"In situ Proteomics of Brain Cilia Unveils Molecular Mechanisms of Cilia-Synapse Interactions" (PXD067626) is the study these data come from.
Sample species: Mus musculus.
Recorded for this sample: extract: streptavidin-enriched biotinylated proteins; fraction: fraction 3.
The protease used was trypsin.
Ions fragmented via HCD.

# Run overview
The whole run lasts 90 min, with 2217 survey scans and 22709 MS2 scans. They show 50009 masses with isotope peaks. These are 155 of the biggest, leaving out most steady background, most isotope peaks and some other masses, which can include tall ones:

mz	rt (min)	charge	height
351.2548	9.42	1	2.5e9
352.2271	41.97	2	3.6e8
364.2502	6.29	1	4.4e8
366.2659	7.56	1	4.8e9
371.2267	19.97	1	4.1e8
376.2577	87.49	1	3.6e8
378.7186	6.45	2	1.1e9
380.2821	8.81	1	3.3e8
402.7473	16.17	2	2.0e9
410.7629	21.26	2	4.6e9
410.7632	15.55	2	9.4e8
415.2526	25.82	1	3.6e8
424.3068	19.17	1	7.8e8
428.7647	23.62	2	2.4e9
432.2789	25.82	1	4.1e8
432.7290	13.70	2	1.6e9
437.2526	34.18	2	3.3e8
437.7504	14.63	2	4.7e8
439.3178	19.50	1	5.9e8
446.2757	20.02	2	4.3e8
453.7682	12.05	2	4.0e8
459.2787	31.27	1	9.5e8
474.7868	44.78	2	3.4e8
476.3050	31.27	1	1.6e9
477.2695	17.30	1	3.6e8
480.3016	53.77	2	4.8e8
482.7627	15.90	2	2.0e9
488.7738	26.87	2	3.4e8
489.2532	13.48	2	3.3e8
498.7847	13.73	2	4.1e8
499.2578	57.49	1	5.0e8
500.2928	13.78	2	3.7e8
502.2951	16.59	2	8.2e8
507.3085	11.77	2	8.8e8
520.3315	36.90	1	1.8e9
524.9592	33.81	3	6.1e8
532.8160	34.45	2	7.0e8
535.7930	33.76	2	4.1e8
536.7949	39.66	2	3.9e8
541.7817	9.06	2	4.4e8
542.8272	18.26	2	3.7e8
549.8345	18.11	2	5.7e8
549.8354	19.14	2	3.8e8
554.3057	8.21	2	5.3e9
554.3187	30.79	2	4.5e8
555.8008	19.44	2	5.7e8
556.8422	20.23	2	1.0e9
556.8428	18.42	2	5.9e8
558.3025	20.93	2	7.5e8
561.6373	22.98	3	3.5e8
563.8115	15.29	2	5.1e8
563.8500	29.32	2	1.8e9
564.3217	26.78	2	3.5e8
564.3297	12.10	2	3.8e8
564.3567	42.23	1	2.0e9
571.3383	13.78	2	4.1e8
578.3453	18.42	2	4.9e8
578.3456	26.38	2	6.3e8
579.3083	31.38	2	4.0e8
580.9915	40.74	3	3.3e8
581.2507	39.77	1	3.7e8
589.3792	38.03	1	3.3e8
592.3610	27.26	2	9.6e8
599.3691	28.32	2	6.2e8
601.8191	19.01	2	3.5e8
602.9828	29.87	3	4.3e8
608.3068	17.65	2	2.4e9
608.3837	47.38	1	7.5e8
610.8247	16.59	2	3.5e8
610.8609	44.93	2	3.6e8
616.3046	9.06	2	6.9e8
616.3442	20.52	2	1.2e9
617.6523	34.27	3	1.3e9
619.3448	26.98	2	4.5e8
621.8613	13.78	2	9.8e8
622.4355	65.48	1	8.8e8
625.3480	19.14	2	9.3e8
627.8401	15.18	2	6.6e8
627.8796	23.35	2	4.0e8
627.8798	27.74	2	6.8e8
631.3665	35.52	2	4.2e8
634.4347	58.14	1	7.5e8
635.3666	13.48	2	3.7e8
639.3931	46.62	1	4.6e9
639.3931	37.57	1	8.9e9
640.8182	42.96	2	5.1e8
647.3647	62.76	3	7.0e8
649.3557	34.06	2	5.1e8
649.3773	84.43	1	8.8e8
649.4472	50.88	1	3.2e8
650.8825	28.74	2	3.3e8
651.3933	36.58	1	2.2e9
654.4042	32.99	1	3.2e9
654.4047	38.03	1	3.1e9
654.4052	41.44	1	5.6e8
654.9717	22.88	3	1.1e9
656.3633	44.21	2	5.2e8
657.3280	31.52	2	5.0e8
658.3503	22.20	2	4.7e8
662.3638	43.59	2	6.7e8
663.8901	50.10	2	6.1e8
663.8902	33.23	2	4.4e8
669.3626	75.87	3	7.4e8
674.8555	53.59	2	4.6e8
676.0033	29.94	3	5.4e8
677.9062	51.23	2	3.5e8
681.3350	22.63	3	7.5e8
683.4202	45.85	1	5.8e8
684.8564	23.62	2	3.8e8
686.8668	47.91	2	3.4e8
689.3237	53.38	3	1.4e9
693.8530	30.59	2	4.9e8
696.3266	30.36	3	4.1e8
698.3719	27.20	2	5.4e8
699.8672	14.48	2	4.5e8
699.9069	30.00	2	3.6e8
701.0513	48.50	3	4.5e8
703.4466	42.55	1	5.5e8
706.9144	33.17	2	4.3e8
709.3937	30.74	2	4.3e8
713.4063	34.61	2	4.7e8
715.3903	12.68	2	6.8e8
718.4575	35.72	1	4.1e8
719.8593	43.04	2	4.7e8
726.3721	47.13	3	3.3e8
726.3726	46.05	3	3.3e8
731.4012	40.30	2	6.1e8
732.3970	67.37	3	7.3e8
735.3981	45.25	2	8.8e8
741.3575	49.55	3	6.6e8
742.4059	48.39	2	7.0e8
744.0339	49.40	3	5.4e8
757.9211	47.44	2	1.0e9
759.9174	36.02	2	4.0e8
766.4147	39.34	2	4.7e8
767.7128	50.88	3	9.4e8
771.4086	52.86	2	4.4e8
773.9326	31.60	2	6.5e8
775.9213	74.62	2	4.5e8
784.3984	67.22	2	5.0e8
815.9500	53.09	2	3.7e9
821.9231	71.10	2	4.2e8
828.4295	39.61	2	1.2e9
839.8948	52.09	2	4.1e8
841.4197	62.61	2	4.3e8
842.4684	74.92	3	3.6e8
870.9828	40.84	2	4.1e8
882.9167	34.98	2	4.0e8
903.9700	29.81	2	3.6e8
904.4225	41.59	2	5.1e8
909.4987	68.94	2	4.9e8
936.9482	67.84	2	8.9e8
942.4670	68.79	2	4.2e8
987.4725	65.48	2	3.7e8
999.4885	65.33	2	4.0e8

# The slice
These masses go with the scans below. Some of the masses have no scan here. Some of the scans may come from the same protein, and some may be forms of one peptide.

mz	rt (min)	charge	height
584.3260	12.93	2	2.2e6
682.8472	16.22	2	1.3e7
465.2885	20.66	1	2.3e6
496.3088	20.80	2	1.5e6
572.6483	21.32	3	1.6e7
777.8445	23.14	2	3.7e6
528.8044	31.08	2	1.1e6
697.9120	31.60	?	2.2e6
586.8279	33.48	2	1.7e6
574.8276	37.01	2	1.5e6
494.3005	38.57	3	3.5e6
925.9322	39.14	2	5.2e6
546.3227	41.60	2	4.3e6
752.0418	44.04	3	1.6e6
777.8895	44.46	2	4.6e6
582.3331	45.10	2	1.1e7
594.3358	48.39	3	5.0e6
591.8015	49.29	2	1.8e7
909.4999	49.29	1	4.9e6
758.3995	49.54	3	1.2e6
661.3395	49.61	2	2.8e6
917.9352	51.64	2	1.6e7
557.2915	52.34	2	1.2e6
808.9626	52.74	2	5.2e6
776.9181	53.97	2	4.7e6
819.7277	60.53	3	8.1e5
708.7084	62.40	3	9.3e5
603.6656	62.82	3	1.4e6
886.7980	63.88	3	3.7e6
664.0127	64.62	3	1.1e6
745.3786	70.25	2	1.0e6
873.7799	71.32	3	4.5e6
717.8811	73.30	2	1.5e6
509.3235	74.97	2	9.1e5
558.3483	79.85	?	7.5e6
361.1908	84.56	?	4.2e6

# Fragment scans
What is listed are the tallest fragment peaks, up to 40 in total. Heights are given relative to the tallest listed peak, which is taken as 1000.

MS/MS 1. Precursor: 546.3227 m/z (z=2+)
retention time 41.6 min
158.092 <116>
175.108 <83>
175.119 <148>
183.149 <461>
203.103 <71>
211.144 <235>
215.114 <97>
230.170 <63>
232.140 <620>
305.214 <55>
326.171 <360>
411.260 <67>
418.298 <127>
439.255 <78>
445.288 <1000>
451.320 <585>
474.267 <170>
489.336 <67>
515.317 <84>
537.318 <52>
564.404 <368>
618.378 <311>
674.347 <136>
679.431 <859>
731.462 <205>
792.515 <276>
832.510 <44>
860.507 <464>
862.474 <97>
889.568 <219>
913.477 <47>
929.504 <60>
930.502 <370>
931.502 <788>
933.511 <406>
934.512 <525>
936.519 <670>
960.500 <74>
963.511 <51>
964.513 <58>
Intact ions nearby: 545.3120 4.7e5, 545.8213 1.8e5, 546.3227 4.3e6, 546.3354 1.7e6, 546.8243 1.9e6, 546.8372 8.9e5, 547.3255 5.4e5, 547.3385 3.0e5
Suggested sequence: [TMTpro]-LAELEGR - 0.98
Source protein: Coiled-coil domain-containing protein 85B (Ccdc85b, Q6PDY0)
Assignments: 158.09 y1-NH3, 175.12 y1, 215.11 y2-NH3, 232.14 y2, 305.21 cleaved tag, 418.30 b1, 474.27 y4, 489.34 b2, 537.32 precursor-H2O++, 618.38 b3, 674.35 y6, 731.46 b4, 832.51 a5, 860.51 b5

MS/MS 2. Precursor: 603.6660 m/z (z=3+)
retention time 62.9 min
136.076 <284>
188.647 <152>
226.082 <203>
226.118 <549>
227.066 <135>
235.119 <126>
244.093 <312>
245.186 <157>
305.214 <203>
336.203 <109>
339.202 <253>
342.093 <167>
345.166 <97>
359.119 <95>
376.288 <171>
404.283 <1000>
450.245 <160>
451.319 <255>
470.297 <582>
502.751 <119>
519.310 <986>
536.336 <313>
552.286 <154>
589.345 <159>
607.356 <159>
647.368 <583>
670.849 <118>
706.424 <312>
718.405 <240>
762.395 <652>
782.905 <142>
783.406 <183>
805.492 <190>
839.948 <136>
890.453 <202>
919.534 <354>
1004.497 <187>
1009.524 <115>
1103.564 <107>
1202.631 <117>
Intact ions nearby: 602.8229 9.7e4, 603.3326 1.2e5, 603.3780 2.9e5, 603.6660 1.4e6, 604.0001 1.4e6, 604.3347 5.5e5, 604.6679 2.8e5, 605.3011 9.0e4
Suggested sequence: [TMTpro]-VDQDQNVVHPQLL - 0.99
Source protein: Solute carrier family 12 member 5 (Slc12a5, Q91V14)
Assignments: 226.12 PQ internal, 235.12 HP internal, 244.09 DQ internal, 245.19 y2, 305.21 cleaved tag, 336.20 VVH internal, 339.20 PQL internal, 359.12 DQD internal, 376.29 a1, 404.28 b1, 450.25 NVVH internal, 470.30 y4, 519.31 b2, 607.36 y5, 647.37 b3, 706.42 y6, 762.40 b4, 782.91 b11++, 783.41 b11++ isotope, 805.49 y7, 890.45 b5, 919.53 y8, 1004.50 b6, 1103.56 b7, 1202.63 b8

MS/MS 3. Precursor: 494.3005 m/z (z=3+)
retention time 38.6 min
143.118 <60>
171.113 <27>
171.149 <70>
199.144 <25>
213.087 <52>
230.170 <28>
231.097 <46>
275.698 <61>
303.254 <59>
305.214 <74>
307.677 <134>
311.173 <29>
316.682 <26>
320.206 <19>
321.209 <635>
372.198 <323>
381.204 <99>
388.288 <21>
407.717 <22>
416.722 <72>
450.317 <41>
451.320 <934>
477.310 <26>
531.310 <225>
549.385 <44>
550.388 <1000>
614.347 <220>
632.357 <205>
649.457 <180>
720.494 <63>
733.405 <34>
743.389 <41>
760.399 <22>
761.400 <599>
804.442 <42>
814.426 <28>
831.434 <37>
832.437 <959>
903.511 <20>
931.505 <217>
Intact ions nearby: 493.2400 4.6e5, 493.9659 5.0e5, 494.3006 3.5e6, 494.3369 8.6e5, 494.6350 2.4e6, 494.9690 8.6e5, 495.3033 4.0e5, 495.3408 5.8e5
Suggested sequence: [TMTpro]-PETEAVVK[TMTpro] - 0.99
Source protein: Spectrin beta chain, non-erythrocytic 1 (Sptbn1, Q62261)
Assignments: 143.12 AV-CO internal, 171.11 AV internal, 171.15 VV-CO internal, 199.14 VV internal, 213.09 ET-H2O internal, 231.10 ET internal, 275.70 y2++, 305.21 cleaved tag, 451.32 y1, 531.31 b2, 550.39 y2, 614.35 b3-H2O, 632.36 b3, 649.46 y3, 720.49 y4, 733.41 a4, 743.39 b4-H2O, 761.40 b4, 804.44 a5, 814.43 b5-H2O, 832.44 b5, 903.51 a6, 931.51 b6

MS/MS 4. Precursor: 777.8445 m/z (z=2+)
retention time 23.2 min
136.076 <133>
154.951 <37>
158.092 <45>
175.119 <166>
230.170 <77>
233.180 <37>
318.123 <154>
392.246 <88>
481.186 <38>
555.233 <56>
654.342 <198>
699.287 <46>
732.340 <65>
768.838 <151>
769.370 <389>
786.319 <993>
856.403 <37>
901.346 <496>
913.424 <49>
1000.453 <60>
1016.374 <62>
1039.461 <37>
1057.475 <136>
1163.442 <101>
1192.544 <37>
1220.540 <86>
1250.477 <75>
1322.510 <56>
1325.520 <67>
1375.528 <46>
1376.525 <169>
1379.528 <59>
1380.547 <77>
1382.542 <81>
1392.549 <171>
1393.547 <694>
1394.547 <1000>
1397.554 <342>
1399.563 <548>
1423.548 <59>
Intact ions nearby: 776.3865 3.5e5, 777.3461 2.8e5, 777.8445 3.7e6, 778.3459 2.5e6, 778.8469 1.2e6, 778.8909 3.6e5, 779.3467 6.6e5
Suggested sequence: [TMTpro]-SFDDSGSGYC[Carbamidomethyl]R - 0.99
Source protein: Fatty acid synthase (Fasn, P19096)
Assignments: 136.08 immonium Y, 158.09 y1-NH3, 175.12 y1, 318.12 y2-NH3, 392.25 b1, 481.19 y3-NH3, 555.23 y4, 654.34 b3, 699.29 y6, 768.84 precursor-H2O++, 769.37 b4, 786.32 y7, 856.40 b5, 901.35 y8, 913.42 b6, 1000.45 b7, 1016.37 y9, 1039.46 b8-H2O, 1057.48 b8, 1163.44 y10, 1192.54 a9, 1220.54 b9

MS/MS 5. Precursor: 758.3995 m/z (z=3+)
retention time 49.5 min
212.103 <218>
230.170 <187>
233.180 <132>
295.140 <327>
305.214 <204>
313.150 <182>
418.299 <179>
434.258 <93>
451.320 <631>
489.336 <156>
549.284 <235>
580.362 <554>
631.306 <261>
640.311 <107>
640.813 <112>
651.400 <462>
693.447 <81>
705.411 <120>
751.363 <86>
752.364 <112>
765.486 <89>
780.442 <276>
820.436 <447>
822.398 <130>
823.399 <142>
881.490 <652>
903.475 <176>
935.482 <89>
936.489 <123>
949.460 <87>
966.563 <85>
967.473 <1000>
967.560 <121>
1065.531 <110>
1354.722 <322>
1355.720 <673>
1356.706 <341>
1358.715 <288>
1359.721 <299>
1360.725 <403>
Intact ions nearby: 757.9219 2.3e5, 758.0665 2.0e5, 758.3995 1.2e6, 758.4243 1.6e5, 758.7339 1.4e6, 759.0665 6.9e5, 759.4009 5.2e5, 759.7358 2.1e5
Suggested sequence: [TMTpro]-IASEDM[Oxidation]PNTLTEAEK[TMTpro] - 0.99
Source protein: Spectrin beta chain, non-erythrocytic 1 (Sptbn1, Q62261)
Assignments: 212.10 PN internal, 295.14 PNT-H2O internal, 305.21 cleaved tag, 313.15 PNT internal, 418.30 b1, 451.32 y1, 489.34 b2, 580.36 y2, 651.40 y3, 705.41 b4, 780.44 y4, 820.44 b5, 881.49 y5, 903.48 b6-CH4SO, 949.46 b6-H2O, 967.47 b6

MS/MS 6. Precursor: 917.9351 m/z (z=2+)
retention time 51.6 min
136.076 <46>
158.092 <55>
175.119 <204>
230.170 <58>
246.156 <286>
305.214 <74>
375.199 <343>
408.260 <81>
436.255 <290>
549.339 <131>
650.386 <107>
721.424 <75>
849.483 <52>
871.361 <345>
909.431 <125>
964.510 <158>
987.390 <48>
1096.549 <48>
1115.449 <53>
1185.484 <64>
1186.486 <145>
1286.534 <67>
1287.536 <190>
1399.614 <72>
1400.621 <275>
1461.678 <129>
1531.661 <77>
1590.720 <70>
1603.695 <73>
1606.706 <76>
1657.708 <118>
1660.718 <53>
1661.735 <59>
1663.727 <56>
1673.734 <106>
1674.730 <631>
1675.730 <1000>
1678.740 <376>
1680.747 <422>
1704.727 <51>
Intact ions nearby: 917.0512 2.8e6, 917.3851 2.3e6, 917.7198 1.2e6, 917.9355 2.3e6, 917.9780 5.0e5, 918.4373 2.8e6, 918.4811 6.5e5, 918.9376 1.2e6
Suggested sequence: [TMTpro]-MLTAQDMSYDEAR - 0.99
Source protein: Spectrin beta chain, non-erythrocytic 1 (Sptbn1, Q62261)
Assignments: 136.08 immonium Y, 158.09 y1-NH3, 175.12 y1, 246.16 y2, 305.21 cleaved tag, 375.20 y3, 408.26 a1, 436.26 b1, 549.34 b2, 650.39 b3, 721.42 b4, 849.48 b5, 871.36 y7, 909.43 precursor-NH3++, 964.51 b6, 1185.48 y10, 1286.53 y11, 1399.61 y12

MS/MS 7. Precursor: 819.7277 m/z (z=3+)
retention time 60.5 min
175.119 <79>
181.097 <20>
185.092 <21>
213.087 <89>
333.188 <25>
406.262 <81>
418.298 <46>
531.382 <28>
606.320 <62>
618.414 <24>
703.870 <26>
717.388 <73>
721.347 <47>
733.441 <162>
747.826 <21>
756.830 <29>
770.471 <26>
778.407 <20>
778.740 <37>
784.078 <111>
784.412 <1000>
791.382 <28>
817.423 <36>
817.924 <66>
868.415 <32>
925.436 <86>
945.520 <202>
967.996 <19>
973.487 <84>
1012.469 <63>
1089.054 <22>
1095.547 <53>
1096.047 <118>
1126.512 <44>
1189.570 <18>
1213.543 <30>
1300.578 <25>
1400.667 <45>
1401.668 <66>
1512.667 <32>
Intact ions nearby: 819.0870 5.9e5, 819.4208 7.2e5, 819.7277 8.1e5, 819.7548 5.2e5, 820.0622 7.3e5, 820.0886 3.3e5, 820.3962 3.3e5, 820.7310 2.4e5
Suggested sequence: [TMTpro]-ILSDPDPDSSNSGFDSSVASR - 0.99
Source protein: CCR4-NOT transcription complex subunit 11 (Cnot11, Q9CWN7)
Assignments: 175.12 y1, 333.19 y3, 418.30 b1, 531.38 b2, 606.32 y6, 618.41 b3, 721.35 y7, 733.44 b4, 747.83 y15-H2O++, 756.83 y15++, 868.42 y8, 925.44 y9, 945.52 b6, 1012.47 y10, 1126.51 y11, 1213.54 y12, 1300.58 y13, 1512.67 y15

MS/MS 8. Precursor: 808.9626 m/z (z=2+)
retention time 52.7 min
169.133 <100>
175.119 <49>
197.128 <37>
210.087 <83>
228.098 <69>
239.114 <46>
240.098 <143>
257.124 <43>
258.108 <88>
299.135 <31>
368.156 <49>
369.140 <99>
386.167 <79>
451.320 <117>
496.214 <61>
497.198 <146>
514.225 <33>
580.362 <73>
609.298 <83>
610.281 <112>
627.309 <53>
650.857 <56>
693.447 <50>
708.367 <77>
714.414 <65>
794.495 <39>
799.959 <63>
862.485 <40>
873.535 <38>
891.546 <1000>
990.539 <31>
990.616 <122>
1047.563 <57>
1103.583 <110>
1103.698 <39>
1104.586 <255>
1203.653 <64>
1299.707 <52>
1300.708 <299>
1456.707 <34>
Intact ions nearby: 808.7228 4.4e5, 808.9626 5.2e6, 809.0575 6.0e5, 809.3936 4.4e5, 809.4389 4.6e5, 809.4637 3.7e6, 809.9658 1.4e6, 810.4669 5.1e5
Suggested sequence: QQEQLVPTLEK[TMTpro] - 0.99
Source protein: Fatty acid synthase (Fasn, P19096)
Assignments: 169.13 VP-CO internal, 197.13 VP internal, 239.11 b2-H2O, 240.10 b2-NH3, 257.12 b2, 258.11 QE internal, 368.16 b3-H2O, 369.14 b3-NH3, 386.17 b3, 451.32 y1, 496.21 b4-H2O, 497.20 b4-NH3, 514.23 b4, 580.36 y2, 609.30 b5-H2O, 610.28 b5-NH3, 627.31 b5, 693.45 y3, 708.37 b6-H2O, 794.50 y4, 799.96 precursor-H2O++, 873.54 y5-H2O, 891.55 y5, 990.62 y6, 1103.70 y7

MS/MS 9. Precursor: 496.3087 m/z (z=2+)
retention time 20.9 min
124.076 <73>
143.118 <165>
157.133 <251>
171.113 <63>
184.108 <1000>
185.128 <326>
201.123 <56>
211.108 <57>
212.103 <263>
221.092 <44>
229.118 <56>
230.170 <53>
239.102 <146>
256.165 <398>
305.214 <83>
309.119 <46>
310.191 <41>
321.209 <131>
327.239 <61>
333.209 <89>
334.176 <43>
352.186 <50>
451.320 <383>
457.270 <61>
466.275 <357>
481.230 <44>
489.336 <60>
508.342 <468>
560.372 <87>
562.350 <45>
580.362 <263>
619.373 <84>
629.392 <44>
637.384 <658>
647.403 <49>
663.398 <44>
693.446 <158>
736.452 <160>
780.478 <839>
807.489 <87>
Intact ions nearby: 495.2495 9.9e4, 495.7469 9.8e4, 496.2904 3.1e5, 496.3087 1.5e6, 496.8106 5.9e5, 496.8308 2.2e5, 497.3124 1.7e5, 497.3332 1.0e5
Suggested sequence: ALAVEGK[TMTpro] - 0.99
Source protein: Spectrin beta chain, non-erythrocytic 1 (Sptbn1, Q62261)
Assignments: 143.12 AV-CO internal, 157.13 a2, 171.11 AV internal, 185.13 b2, 201.12 VE-CO internal, 211.11 VE-H2O internal, 229.12 VE internal, 256.17 b3, 305.21 cleaved tag, 451.32 y1, 508.34 y2, 619.37 y3-H2O, 637.38 y3, 736.45 y4, 807.49 y5

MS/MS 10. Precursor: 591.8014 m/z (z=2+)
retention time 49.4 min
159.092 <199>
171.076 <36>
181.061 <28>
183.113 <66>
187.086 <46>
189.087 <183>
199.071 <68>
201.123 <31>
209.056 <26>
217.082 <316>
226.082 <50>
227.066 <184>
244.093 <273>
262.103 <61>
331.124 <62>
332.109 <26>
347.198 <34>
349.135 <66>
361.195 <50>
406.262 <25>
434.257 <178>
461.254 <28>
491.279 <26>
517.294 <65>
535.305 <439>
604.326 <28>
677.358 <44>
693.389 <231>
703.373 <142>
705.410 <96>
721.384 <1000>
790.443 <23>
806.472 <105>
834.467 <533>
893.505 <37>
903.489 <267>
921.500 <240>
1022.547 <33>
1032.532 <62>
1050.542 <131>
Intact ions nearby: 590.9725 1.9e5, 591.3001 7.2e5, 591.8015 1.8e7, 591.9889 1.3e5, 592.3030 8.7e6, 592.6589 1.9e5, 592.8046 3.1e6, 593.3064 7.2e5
Suggested sequence: [TMTpro]-ETWLSEN - 0.99
Source protein: Spectrin beta chain, non-erythrocytic 1 (Sptbn1, Q62261)
Assignments: 159.09 immonium W, 183.11 LS-H2O internal, 189.09 SE-CO internal, 199.07 SE-H2O internal, 201.12 LS internal, 217.08 SE internal, 244.09 y2-H2O, 262.10 y2, 331.12 y3-H2O, 332.11 y3-NH3, 349.14 y3, 406.26 a1, 434.26 b1, 517.29 b2-H2O, 535.31 b2, 693.39 a3, 703.37 b3-H2O, 721.38 b3, 806.47 a4, 834.47 b4, 893.51 a5, 903.49 b5-H2O, 921.50 b5, 1022.55 a6, 1032.53 b6-H2O, 1050.54 b6

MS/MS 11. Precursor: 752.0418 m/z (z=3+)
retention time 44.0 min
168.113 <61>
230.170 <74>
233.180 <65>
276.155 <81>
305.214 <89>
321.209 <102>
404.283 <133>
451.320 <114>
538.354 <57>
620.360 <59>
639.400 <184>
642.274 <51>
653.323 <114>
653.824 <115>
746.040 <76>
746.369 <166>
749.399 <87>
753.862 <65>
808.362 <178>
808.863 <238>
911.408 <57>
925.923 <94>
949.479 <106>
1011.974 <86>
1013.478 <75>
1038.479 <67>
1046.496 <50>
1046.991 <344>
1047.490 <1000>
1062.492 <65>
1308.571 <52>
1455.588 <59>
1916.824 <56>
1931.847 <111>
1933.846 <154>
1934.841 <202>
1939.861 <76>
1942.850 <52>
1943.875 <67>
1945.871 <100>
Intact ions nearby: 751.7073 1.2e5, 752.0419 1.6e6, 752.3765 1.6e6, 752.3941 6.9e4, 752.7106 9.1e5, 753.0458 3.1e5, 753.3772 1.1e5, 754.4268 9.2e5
Suggested sequence: [TMTpro]-VSEEAESQQWDTSK[TMTpro] with a sodium ion in place of a proton (+21.982 Da) (unlocalised) - 0.90
Source protein: Spectrin beta chain, non-erythrocytic 1 (Sptbn1, Q62261)
Assignments: 305.21 cleaved tag, 404.28 b1, 451.32 y1, 538.35 y2, 620.36 b3, 639.40 y3, 653.32 y8++, 653.82 y8++ isotope, 746.04 precursor-H2O+++, 746.37 precursor-NH3+++, 749.40 b4, 925.92 y13++, 949.48 b6

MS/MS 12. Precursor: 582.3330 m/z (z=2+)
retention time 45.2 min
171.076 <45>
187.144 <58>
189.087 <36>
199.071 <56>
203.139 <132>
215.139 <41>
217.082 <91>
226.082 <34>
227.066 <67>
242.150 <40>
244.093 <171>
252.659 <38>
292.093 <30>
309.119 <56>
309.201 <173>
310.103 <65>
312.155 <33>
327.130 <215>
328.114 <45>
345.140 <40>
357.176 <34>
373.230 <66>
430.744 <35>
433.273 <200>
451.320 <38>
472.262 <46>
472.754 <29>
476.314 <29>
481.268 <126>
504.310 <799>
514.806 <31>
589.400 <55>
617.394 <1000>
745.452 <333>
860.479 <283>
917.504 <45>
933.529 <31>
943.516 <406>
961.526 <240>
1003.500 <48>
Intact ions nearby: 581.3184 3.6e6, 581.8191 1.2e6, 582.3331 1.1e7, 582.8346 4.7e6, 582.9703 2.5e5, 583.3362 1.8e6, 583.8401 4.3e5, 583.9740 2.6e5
Suggested sequence: [TMTpro]-QALQDTLA - 0.99
Source protein: Spectrin beta chain, non-erythrocytic 1 (Sptbn1, Q62261)
Assignments: 187.14 TL-CO internal, 189.09 DT-CO internal, 199.07 DT-H2O internal, 203.14 y2, 215.14 TL internal, 217.08 DT internal, 242.15 LQ internal, 244.09 QD internal, 327.13 QDT-H2O internal, 345.14 QDT internal, 357.18 LQD internal, 433.27 b1, 476.31 a2, 504.31 b2, 589.40 a3, 617.39 b3, 745.45 b4, 860.48 b5, 933.53 a6, 943.52 b6-H2O, 961.53 b6

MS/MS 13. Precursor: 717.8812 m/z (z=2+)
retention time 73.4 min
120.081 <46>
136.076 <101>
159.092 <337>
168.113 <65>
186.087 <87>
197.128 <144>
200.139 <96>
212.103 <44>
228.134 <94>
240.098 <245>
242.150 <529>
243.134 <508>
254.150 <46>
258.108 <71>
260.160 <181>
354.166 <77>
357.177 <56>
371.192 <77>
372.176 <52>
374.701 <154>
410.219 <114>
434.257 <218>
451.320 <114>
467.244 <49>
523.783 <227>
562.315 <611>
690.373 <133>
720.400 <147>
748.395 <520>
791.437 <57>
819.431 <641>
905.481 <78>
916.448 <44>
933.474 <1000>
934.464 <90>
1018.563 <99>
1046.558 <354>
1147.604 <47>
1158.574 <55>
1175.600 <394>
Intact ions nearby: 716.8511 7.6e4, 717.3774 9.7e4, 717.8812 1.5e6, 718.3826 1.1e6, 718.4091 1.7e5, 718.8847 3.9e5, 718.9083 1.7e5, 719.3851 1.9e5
Suggested sequence: [TMTpro]-EQWANLEQL - 0.99
Source protein: Spectrin beta chain, non-erythrocytic 1 (Sptbn1, Q62261)
Assignments: 159.09 immonium W, 186.09 AN internal, 200.14 NL-CO internal, 228.13 NL internal, 240.10 EQ-H2O internal, 242.15 y2-H2O, 243.13 y2-NH3, 258.11 EQ internal, 260.16 y2, 357.18 NLE internal, 371.19 y3-H2O, 372.18 y3-NH3, 434.26 b1, 562.32 b2, 720.40 a3, 748.40 b3, 791.44 a4, 819.43 b4, 905.48 a5, 916.45 b5-NH3, 933.47 b5, 1018.56 a6, 1046.56 b6, 1147.60 a7, 1158.57 b7-NH3, 1175.60 b7

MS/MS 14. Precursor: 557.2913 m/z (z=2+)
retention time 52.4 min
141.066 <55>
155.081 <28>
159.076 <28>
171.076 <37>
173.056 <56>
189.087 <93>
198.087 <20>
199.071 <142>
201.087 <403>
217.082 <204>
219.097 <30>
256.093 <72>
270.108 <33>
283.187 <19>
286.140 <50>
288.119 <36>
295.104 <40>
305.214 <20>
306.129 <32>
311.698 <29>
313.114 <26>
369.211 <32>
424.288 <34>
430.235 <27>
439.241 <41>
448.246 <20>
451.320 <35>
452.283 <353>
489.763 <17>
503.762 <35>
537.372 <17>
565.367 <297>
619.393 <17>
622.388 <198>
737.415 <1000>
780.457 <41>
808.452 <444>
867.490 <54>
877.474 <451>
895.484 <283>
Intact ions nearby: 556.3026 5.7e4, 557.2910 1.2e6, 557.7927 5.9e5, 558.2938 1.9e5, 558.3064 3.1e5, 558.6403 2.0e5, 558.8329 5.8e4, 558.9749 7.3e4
Suggested sequence: [TMTpro]-FLGDASEA - 0.99
Source protein: Zinc finger FYVE domain-containing protein 1 (Zfyve1, Q810J8)
Assignments: 141.07 AS-H2O internal, 159.08 AS internal, 173.06 GD internal, 189.09 SE-CO internal, 199.07 SE-H2O internal, 201.09 y2-H2O, 217.08 SE internal, 219.10 y2, 286.14 LGD internal, 288.12 y3-H2O, 305.21 cleaved tag, 306.13 y3, 424.29 a1, 452.28 b1, 537.37 a2, 565.37 b2, 622.39 b3, 737.42 b4, 780.46 a5, 808.45 b5, 867.49 a6, 877.47 b6-H2O, 895.48 b6

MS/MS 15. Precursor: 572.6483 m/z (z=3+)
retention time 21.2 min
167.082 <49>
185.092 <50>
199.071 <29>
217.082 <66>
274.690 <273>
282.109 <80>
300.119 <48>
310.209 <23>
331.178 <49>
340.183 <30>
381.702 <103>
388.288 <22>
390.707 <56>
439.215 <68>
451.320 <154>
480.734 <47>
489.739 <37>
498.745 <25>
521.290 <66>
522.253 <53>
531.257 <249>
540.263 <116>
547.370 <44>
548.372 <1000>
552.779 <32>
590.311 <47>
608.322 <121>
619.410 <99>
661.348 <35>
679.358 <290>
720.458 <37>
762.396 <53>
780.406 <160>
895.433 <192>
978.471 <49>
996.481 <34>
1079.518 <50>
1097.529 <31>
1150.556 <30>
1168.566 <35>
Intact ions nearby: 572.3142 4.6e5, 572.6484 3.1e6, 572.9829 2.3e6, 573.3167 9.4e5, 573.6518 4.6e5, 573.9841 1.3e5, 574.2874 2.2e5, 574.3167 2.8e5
Suggested sequence: [TMTpro]-TDSATDTTAPK[TMTpro] - 0.99
Source protein: Fatty acid synthase (Fasn, P19096)
Assignments: 199.07 TD-H2O internal, 217.08 TD internal, 274.69 y2++, 310.21 y3++, 451.32 y1, 521.29 b2, 548.37 y2, 590.31 b3-H2O, 608.32 b3, 619.41 y3, 661.35 b4-H2O, 679.36 b4, 720.46 y4, 762.40 b5-H2O, 780.41 b5, 895.43 b6, 978.47 b7-H2O, 996.48 b7, 1079.52 b8-H2O, 1097.53 b8, 1150.56 b9-H2O, 1168.57 b9

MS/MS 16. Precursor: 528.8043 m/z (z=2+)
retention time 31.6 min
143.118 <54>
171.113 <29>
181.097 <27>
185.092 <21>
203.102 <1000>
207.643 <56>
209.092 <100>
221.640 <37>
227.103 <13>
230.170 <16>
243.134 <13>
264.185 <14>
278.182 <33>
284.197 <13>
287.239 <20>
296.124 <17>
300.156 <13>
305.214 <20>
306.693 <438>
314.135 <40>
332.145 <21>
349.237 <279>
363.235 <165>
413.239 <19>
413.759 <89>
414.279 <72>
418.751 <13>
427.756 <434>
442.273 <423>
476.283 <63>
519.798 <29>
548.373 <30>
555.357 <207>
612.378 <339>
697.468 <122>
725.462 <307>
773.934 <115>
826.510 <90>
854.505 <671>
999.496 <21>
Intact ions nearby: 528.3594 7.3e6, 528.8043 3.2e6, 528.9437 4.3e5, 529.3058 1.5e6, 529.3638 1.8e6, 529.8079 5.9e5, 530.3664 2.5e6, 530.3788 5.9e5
Suggested sequence: [TMTpro]-HIGIEPS - 0.99
Source protein: Small ribosomal subunit protein mS39 (Ptcd3, Q14C51)
Assignments: 143.12 IG-CO internal, 171.11 IG internal, 185.09 y2-H2O, 203.10 y2, 209.09 EP-H2O internal, 227.10 EP internal, 243.13 IE internal, 284.20 IGI internal, 300.16 GIE internal, 305.21 cleaved tag, 314.14 y3-H2O, 332.15 y3, 363.24 b4++, 413.24 IGIE internal, 414.28 a1, 418.75 b5-H2O++, 427.76 b5++, 442.27 b1, 476.28 b6++, 519.80 precursor-H2O++, 555.36 b2, 612.38 b3, 697.47 a4, 725.46 b4, 826.51 a5, 854.51 b5

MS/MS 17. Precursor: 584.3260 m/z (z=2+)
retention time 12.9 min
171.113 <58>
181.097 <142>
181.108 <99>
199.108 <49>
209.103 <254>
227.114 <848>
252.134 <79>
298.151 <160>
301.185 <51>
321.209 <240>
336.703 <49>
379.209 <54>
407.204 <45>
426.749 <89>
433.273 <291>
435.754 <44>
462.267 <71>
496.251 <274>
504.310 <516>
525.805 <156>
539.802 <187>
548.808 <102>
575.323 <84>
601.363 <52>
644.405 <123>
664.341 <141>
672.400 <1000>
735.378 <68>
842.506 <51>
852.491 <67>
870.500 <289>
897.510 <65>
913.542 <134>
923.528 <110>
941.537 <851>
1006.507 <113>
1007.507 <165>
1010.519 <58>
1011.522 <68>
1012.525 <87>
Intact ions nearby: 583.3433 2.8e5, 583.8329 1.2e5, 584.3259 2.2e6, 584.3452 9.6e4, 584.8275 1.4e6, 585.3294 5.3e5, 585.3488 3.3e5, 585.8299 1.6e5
Suggested sequence: [TMTpro]-QAPAPTAHA - 0.99
Source protein: Fatty acid synthase (Fasn, P19096)
Assignments: 171.11 PT-CO internal, 181.10 PT-H2O internal, 199.11 PT internal, 209.10 y2-H2O, 227.11 y2, 298.15 y3, 407.20 PTAH internal, 433.27 b1, 496.25 y5, 504.31 b2, 539.80 b8++, 575.32 precursor-H2O++, 601.36 b3, 644.41 a4, 664.34 y7, 672.40 b4, 735.38 y8, 842.51 a6, 852.49 b6-H2O, 870.50 b6, 913.54 a7, 923.53 b7-H2O, 941.54 b7

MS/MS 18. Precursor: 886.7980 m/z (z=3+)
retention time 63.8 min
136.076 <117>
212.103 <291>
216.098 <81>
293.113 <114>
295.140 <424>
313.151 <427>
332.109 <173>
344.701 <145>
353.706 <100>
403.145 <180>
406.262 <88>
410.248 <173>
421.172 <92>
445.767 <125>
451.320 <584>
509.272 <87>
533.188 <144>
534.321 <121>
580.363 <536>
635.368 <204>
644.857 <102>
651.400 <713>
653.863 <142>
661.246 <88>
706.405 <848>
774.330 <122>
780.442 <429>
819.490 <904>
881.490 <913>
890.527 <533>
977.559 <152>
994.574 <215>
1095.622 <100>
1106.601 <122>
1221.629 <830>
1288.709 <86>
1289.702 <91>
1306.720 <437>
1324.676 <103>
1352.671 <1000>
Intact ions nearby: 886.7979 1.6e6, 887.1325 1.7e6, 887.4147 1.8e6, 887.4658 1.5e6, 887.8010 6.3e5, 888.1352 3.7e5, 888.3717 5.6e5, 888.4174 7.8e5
Relative to scan 5, this peptide measures about 385.20 Da heavier. Recurring here: scan 5's y1, y2, y3, y4 and y5. Moved by the same mass: scan 5's b6 to 1352.67 (b10 here).
Suggested sequence: [TMTpro]-TQTAIASEDMPNTLTEAEK[TMTpro] - 0.99
Source protein: Spectrin beta chain, non-erythrocytic 1 (Sptbn1, Q62261)
Assignments: 212.10 PN internal, 216.10 NT internal, 295.14 PNT-H2O internal, 313.15 PNT internal, 332.11 SED internal, 403.15 ASED internal, 406.26 b1, 451.32 y1, 534.32 b2, 580.36 y2, 635.37 b3, 644.86 y9-H2O++, 651.40 y3, 653.86 y9++, 706.41 b4, 780.44 y4, 819.49 b5, 881.49 y5, 890.53 b6, 977.56 b7, 994.57 y6, 1095.62 y7, 1106.60 b8, 1221.63 b9, 1288.71 y9-H2O, 1289.70 y9-NH3, 1306.72 y9, 1324.68 a10, 1352.67 b10

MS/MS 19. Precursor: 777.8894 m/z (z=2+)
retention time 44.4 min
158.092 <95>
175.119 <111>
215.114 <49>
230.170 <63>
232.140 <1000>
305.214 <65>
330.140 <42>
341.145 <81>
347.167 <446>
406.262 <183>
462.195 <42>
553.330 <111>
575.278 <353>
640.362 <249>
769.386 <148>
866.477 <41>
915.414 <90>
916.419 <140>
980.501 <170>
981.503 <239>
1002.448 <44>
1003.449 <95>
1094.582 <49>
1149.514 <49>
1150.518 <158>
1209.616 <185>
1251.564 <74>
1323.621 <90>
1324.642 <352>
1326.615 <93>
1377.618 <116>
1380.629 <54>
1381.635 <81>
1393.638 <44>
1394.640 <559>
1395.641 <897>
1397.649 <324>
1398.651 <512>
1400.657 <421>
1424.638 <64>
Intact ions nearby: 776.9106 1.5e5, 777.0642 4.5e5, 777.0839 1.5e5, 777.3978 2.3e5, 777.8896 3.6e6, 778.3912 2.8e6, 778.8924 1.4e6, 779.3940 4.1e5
Suggested sequence: [TMTpro]-TFSPQDLDDGR - 0.99
Source protein: Small ribosomal subunit protein mS39 (Ptcd3, Q14C51)
Assignments: 158.09 y1-NH3, 175.12 y1, 215.11 y2-NH3, 232.14 y2, 305.21 cleaved tag, 330.14 y3-NH3, 341.15 PQD internal, 347.17 y3, 406.26 b1, 462.20 y4, 553.33 b2, 575.28 y5, 640.36 b3, 915.41 y8, 980.50 b6, 1002.45 y9, 1149.51 y10

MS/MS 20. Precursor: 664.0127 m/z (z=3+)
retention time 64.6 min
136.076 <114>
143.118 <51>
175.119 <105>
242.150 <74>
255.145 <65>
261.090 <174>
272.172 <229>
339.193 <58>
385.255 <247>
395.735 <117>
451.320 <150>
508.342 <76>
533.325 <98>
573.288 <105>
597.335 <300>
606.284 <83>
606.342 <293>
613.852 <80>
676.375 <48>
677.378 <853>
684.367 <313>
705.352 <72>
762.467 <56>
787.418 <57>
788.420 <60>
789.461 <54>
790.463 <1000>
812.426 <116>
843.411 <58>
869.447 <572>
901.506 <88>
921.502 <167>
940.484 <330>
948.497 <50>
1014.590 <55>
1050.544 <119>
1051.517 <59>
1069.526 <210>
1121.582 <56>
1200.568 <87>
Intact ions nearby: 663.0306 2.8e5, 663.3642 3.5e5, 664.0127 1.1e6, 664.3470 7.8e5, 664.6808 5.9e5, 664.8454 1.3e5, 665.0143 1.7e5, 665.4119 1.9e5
Suggested sequence: [TMTpro]-TAEALMEAGQSPDLPR - 0.99
Source protein: ADP-ribosylhydrolase ARH1 (Adprh, P54923)
Assignments: 175.12 y1, 255.15 y2-NH3, 261.09 ME internal, 272.17 y2, 385.26 y3, 597.34 y5, 606.34 b3, 677.38 b4, 684.37 y6, 762.47 a5, 790.46 b5, 812.43 y7, 869.45 y8, 921.50 b6, 940.48 y9, 1050.54 b7, 1051.52 y10-H2O, 1069.53 y10, 1121.58 b8, 1200.57 y11

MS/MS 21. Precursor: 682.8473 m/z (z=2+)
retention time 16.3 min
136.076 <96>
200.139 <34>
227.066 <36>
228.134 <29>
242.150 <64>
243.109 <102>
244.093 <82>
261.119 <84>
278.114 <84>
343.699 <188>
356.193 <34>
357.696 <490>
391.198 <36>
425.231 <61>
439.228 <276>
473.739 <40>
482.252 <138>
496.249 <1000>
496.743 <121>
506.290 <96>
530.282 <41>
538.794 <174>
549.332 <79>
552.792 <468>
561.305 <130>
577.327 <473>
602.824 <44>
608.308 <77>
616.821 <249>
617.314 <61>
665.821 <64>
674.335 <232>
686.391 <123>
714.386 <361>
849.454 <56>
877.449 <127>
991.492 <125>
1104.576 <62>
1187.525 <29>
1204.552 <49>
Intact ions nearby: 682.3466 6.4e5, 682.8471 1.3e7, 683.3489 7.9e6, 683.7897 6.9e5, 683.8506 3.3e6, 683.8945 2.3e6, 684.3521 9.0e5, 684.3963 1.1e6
Suggested sequence: [TMTpro]-SNAHYNLQN - 0.99
Source protein: Spectrin beta chain, non-erythrocytic 1 (Sptbn1, Q62261)
Assignments: 136.08 immonium Y, 200.14 NL-CO internal, 228.13 NL internal, 242.15 LQ internal, 243.11 y2-H2O, 244.09 y2-NH3, 261.12 y2, 278.11 YN internal, 356.19 y3-H2O, 357.70 b4++, 391.20 YNL internal, 439.23 b5++, 496.25 b6++, 506.29 b2, 549.33 a3, 552.79 b7++, 577.33 b3, 608.31 b8-NH3++, 616.82 b8++, 674.34 precursor-NH3++, 686.39 a4, 714.39 b4, 849.45 a5, 877.45 b5, 991.49 b6, 1104.58 b7

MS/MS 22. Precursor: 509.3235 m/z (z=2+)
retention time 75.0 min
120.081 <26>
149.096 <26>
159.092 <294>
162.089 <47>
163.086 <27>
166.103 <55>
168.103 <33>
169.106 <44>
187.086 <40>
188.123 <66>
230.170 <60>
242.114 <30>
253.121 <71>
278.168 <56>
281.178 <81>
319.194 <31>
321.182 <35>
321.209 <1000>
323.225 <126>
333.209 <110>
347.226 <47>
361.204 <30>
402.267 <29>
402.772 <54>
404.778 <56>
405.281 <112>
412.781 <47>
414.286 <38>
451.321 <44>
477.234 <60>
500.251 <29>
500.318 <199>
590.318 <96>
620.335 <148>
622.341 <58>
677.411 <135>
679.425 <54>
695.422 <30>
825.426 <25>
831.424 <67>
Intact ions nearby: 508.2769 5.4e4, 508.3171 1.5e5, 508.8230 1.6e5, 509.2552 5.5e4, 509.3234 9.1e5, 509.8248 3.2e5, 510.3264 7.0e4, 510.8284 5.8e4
Suggested sequence: no reliable match

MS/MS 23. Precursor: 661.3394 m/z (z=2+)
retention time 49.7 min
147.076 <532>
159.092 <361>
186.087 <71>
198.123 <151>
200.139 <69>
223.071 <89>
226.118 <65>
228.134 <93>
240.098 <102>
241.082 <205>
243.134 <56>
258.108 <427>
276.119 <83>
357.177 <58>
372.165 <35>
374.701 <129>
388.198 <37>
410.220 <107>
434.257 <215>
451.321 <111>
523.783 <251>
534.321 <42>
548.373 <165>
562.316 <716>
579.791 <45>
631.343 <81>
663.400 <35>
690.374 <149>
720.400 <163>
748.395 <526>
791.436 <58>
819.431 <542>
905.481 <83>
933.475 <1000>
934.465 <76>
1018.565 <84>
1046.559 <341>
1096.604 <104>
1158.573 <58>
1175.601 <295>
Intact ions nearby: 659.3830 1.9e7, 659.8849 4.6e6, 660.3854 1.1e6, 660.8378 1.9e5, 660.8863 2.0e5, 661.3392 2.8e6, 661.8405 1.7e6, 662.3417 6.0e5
Against scan 13, this peptide measures about 113.08 Da lighter. The peaks in common include that scan's b1, b2, b3, b4, b5, b6 and b7. Moved by the same mass: scan 13's y2 to 147.08 (y1 here).
Suggested sequence: [TMTpro]-EQWANLEQ - 0.99
Source protein: Spectrin beta chain, non-erythrocytic 1 (Sptbn1, Q62261)
Assignments: 147.08 y1, 159.09 immonium W, 186.09 AN internal, 200.14 NL-CO internal, 228.13 NL internal, 243.13 LE internal, 258.11 y2-H2O, 276.12 y2, 357.18 NLE internal, 372.17 WAN internal, 434.26 b1, 534.32 a2, 562.32 b2, 720.40 a3, 748.40 b3, 791.44 a4, 819.43 b4, 905.48 a5, 933.48 b5, 1018.57 a6, 1046.56 b6, 1158.57 b7-NH3, 1175.60 b7

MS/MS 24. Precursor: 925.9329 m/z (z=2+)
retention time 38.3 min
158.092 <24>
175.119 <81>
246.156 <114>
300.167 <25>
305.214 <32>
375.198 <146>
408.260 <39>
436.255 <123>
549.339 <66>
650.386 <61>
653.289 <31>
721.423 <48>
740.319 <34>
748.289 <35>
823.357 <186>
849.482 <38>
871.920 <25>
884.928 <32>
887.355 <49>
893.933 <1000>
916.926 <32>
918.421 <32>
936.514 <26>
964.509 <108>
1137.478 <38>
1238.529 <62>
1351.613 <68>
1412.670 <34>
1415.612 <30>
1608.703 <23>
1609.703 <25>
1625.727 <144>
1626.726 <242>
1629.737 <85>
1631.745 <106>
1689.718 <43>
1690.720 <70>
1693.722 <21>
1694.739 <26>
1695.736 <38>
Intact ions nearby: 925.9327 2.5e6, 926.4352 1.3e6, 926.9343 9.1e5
Relative to scan 6, this peptide measures about 16.00 Da heavier. Shared peaks include scan 6's b2, b3, b4, b5, b6, y1, y2 and y3. Shifted by that mass: scan 6's y7 to 887.36, y12 to 1415.61.
Suggested sequence: [TMTpro]-MLTAQDM[Oxidation]SYDEAR - 0.99
Source protein: Spectrin beta chain, non-erythrocytic 1 (Sptbn1, Q62261)
Assignments: 158.09 y1-NH3, 175.12 y1, 246.16 y2, 305.21 cleaved tag, 375.20 y3, 408.26 a1, 436.26 b1, 549.34 b2, 650.39 b3, 653.29 y5, 721.42 b4, 740.32 y6, 823.36 y7-CH4SO, 849.48 b5, 887.36 y7, 893.93 precursor-CH4SO++, 916.93 precursor-H2O++, 936.51 a6, 964.51 b6, 1137.48 y10-CH4SO, 1238.53 y11-CH4SO, 1351.61 y12-CH4SO, 1412.67 b10-CH4SO, 1415.61 y12

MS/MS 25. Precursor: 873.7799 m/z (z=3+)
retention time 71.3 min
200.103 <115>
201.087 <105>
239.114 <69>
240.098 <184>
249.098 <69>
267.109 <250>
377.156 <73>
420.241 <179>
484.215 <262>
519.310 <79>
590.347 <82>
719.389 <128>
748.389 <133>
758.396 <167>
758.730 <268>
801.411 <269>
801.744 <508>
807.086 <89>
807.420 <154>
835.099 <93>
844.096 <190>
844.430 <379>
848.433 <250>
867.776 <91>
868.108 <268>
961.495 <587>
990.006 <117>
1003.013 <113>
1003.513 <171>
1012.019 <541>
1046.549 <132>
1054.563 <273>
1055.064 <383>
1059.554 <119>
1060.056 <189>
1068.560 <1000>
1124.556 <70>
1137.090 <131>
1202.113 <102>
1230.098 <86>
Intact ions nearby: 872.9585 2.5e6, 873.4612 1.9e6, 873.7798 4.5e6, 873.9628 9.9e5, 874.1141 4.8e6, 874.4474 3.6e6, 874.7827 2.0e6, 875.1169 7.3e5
Suggested sequence: [TMTpro]-DVAEEITNYRPTIDTLHEQA - 0.99
Source protein: Spectrin beta chain, non-erythrocytic 1 (Sptbn1, Q62261)
Assignments: 200.10 y2-H2O, 201.09 y2-NH3, 239.11 HE-CO internal, 249.10 HE-H2O internal, 267.11 HE internal, 420.24 b1, 484.22 y4, 519.31 b2, 590.35 b3, 719.39 b4, 748.39 b10++, 848.43 b5, 867.78 precursor-H2O+++, 868.11 precursor-NH3+++, 961.50 b14++, 1003.01 b15-H2O++, 1003.51 b15-NH3++, 1012.02 b15++, 1059.55 b16-H2O++, 1060.06 b16-NH3++, 1068.56 b16++, 1124.56 y10, 1137.09 b17++

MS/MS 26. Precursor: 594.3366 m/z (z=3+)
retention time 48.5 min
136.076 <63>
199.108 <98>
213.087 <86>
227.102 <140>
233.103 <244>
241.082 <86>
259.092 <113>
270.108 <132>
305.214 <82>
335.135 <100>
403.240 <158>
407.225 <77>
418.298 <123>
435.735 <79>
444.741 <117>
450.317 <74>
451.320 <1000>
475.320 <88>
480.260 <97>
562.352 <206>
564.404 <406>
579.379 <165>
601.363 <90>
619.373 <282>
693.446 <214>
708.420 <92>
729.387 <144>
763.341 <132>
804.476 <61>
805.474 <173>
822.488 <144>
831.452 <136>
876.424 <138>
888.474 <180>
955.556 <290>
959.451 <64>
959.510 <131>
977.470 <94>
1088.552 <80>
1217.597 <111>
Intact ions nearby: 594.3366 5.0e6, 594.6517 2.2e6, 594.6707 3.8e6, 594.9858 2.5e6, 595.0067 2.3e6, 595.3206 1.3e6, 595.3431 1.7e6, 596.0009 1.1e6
Suggested sequence: [TMTpro]-LGSGPDGAEEIK[TMTpro] - 0.99
Source protein: Ribosomal protein S6 kinase alpha-1 (Rps6ka1, P18653)
Assignments: 213.09 PD internal, 241.08 EE-H2O internal, 259.09 EE internal, 270.11 GPD internal, 305.21 cleaved tag, 418.30 b1, 451.32 y1, 475.32 b2, 562.35 b3, 564.40 y2, 601.36 b4-H2O, 619.37 b4, 693.45 y3, 804.48 y4-H2O, 822.49 y4, 831.45 b6, 888.47 b7, 959.51 b8, 1088.55 b9, 1217.60 b10

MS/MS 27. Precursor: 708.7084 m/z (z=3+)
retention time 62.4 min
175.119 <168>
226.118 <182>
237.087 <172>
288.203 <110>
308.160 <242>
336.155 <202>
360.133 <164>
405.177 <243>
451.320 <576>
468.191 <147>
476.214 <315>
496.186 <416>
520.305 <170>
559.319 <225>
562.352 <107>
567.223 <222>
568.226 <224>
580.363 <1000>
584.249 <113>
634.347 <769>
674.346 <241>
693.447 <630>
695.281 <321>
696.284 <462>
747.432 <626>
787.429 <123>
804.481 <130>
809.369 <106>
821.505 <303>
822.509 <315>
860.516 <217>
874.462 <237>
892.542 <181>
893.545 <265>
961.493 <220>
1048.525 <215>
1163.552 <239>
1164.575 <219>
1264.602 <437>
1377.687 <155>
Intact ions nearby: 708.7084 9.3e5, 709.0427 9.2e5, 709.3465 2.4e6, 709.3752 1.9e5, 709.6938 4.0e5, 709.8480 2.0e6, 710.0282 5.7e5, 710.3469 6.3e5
Suggested sequence: [TMTpro]-SQNIITDSSSLN[Deamidated]AEAIR - 0.99
Source protein: Spectrin beta chain, non-erythrocytic 1 (Sptbn1, Q62261)
Assignments: 175.12 y1, 288.20 y2, 520.31 b2, 559.32 y5, 634.35 b3, 674.35 y6, 747.43 b4, 787.43 y7, 860.52 b5, 874.46 y8, 961.49 y9, 1048.53 y10, 1163.55 y11, 1264.60 y12, 1377.69 y13

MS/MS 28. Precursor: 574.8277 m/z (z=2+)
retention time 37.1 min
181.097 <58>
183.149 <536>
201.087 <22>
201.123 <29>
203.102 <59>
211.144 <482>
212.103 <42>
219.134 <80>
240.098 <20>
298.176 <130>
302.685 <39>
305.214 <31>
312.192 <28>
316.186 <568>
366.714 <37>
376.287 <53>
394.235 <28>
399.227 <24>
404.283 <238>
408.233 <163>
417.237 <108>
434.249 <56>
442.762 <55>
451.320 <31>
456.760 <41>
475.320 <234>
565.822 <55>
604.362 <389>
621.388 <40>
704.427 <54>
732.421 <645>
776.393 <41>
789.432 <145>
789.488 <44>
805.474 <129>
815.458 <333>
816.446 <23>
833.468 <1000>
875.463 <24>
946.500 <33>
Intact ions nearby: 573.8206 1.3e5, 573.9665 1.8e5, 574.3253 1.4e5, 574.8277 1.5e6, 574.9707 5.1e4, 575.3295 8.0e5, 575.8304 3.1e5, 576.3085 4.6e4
Suggested sequence: [TMTpro]-VAEQTPLS - 0.99
Source protein: Aldehyde dehydrogenase X, mitochondrial (Aldh1b1, Q9CZS1)
Assignments: 183.15 PL-CO internal, 201.09 AE internal, 201.12 y2-H2O, 211.14 PL internal, 219.13 y2, 298.18 y3-H2O, 305.21 cleaved tag, 312.19 TPL internal, 316.19 y3, 376.29 a1, 399.23 y4-H2O, 404.28 b1, 417.24 y4, 475.32 b2, 565.82 precursor-H2O++, 604.36 b3, 704.43 a4, 732.42 b4, 805.47 a5, 815.46 b5-H2O, 816.45 b5-NH3, 833.47 b5

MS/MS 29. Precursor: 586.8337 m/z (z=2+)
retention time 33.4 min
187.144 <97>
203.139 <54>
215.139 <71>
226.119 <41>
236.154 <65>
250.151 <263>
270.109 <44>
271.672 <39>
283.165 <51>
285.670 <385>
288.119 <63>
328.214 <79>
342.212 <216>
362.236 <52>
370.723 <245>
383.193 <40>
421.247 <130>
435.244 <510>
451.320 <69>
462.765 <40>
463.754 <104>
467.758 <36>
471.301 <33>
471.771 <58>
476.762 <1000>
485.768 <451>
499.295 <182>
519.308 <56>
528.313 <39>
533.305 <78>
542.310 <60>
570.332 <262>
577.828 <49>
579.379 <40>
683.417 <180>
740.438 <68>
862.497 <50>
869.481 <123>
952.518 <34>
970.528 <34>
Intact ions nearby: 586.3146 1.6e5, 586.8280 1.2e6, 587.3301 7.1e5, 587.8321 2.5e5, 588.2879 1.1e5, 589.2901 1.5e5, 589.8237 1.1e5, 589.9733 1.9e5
Suggested sequence: [TMTpro]-GHALGETLA - 0.99
Source protein: Fatty acid synthase (Fasn, P19096)
Assignments: 187.14 TL-CO internal, 203.14 y2, 215.14 TL internal, 270.11 GET-H2O internal, 288.12 GET internal, 342.21 b4++, 362.24 b1, 370.72 b5++, 435.24 b6++, 471.30 a2, 476.76 b7-H2O++, 485.77 b7++, 499.30 b2, 533.31 b8-H2O++, 542.31 b8++, 570.33 b3, 577.83 precursor-H2O++, 683.42 b4, 740.44 b5, 869.48 b6, 952.52 b7-H2O, 970.53 b7

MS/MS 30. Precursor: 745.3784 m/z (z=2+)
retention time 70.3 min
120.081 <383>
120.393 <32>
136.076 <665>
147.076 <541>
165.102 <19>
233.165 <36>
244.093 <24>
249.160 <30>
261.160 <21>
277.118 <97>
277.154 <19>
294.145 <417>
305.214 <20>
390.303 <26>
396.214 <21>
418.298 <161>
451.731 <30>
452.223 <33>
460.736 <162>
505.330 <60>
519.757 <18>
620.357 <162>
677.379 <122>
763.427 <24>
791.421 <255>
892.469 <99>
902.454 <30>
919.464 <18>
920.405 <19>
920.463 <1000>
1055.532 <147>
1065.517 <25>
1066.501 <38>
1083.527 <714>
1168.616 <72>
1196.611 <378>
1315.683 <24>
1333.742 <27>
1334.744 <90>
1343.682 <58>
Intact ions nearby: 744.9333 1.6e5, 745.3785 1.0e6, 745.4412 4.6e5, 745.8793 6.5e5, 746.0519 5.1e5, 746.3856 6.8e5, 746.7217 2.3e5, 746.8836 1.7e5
Suggested sequence: [TMTpro]-LSDGNEYLFQ - 0.99
Source protein: Spectrin beta chain, non-erythrocytic 1 (Sptbn1, Q62261)
Assignments: 120.08 immonium F, 136.08 immonium Y, 147.08 y1, 233.17 LF-CO internal, 244.09 NE internal, 249.16 YL-CO internal, 261.16 LF internal, 277.12 y2-NH3, 277.15 YL internal, 294.15 y2, 305.21 cleaved tag, 390.30 a1, 418.30 b1, 505.33 b2, 620.36 b3, 677.38 b4, 763.43 a5, 791.42 b5, 892.47 a6, 902.45 b6-H2O, 920.46 b6, 1055.53 a7, 1065.52 b7-H2O, 1066.50 b7-NH3, 1083.53 b7, 1168.62 a8, 1196.61 b8, 1315.68 a9, 1343.68 b9

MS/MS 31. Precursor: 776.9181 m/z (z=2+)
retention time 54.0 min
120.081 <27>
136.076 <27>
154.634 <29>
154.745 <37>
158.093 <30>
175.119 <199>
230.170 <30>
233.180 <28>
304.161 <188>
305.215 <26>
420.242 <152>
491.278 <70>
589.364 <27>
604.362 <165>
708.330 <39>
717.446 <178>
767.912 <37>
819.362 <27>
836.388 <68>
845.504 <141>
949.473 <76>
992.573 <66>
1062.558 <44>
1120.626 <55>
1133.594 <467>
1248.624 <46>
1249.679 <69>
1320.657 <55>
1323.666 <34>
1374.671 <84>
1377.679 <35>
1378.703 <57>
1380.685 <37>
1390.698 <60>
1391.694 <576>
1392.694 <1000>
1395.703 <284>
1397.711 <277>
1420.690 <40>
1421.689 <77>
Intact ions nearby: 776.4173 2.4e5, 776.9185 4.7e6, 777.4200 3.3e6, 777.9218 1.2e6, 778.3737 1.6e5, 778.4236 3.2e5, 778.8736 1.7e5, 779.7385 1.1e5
Suggested sequence: [TMTpro]-DALIQFQEER - 0.99
Source protein: [F-actin]-monooxygenase MICAL1 (Mical1, Q8VDP3)
Assignments: 120.08 immonium F, 158.09 y1-NH3, 175.12 y1, 304.16 y2, 305.22 cleaved tag, 420.24 b1, 491.28 b2, 604.36 b3, 708.33 y5, 717.45 b4, 767.91 precursor-H2O++, 819.36 y6-NH3, 836.39 y6, 845.50 b5, 949.47 y7, 992.57 b6, 1062.56 y8, 1120.63 b7, 1133.59 y9, 1249.68 b8

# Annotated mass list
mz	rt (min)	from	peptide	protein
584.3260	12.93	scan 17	[TMTpro]-QAPAPTAHA	Fasn
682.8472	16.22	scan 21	[TMTpro]-SNAHYNLQN	Sptbn1
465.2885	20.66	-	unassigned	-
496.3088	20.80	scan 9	ALAVEGK[TMTpro]	Sptbn1
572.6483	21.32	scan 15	[TMTpro]-TDSATDTTAPK[TMTpro]	Fasn
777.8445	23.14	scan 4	[TMTpro]-SFDDSGSGYC[Carbamidomethyl]R	Fasn
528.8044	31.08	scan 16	[TMTpro]-HIGIEPS	Ptcd3
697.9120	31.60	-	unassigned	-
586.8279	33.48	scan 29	[TMTpro]-GHALGETLA	Fasn
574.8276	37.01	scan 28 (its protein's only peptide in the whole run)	[TMTpro]-VAEQTPLS	Aldh1b1 (rests on one peptide)
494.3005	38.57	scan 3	[TMTpro]-PETEAVVK[TMTpro]	Sptbn1
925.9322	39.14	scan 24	[TMTpro]-MLTAQDM[Oxidation]SYDEAR	Sptbn1
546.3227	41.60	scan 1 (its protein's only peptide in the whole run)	[TMTpro]-LAELEGR	Ccdc85b (rests on one peptide)
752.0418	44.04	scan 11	[TMTpro]-VSEEAESQQWDTSK[TMTpro] and a sodium ion in place of a proton (+21.982 Da), position not fixed by the fragments	Sptbn1
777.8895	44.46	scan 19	[TMTpro]-TFSPQDLDDGR	Ptcd3
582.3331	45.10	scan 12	[TMTpro]-QALQDTLA	Sptbn1
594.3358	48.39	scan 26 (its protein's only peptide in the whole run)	[TMTpro]-LGSGPDGAEEIK[TMTpro]	Rps6ka1 (rests on one peptide)
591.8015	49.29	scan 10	[TMTpro]-ETWLSEN	Sptbn1
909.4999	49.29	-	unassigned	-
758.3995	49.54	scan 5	[TMTpro]-IASEDM[Oxidation]PNTLTEAEK[TMTpro]	Sptbn1
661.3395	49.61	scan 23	[TMTpro]-EQWANLEQ	Sptbn1
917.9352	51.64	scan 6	[TMTpro]-MLTAQDMSYDEAR	Sptbn1
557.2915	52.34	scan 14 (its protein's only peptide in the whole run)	[TMTpro]-FLGDASEA	Zfyve1 (rests on one peptide)
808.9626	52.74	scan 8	QQEQLVPTLEK[TMTpro]	Fasn
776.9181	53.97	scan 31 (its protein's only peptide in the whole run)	[TMTpro]-DALIQFQEER	Mical1 (rests on one peptide)
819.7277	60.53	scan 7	[TMTpro]-ILSDPDPDSSNSGFDSSVASR	Cnot11
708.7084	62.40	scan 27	[TMTpro]-SQNIITDSSSLN[Deamidated]AEAIR	Sptbn1
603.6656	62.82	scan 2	[TMTpro]-VDQDQNVVHPQLL	Slc12a5
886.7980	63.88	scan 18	[TMTpro]-TQTAIASEDMPNTLTEAEK[TMTpro]	Sptbn1
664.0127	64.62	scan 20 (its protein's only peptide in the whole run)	[TMTpro]-TAEALMEAGQSPDLPR	Adprh (rests on one peptide)
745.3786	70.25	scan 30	[TMTpro]-LSDGNEYLFQ	Sptbn1
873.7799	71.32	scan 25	[TMTpro]-DVAEEITNYRPTIDTLHEQA	Sptbn1
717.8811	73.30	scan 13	[TMTpro]-EQWANLEQL	Sptbn1
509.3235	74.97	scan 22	unassigned	-
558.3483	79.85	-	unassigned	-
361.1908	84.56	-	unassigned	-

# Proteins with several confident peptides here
- Scans 3, 5, 6, 9, 10, 11, 12, 13, 18, 21, 23, 24, 25, 27 and 30: 14 peptides of Spectrin beta chain, non-erythrocytic 1 (Sptbn1, Q62261). These scans cover residues 228-236, 282-288, 435-441, 724-732, 788-807, 843-850, 1081-1099, 1295-1307, 1345-1352, 1548-1564, 2109-2122 and 2278-2287 of its 2363 residues.
- Scans 4, 8, 15, 17 and 29: 5 peptides of Fatty acid synthase (Fasn, P19096). These scans cover residues 214-224, 410-418, 1107-1117, 1345-1353 and 2188-2198 of its 2504 residues.
- Scans 16 and 19: 2 peptides of Small ribosomal subunit protein mS39 (Ptcd3, Q14C51). These scans cover residues 361-367 and 404-414 of its 685 residues.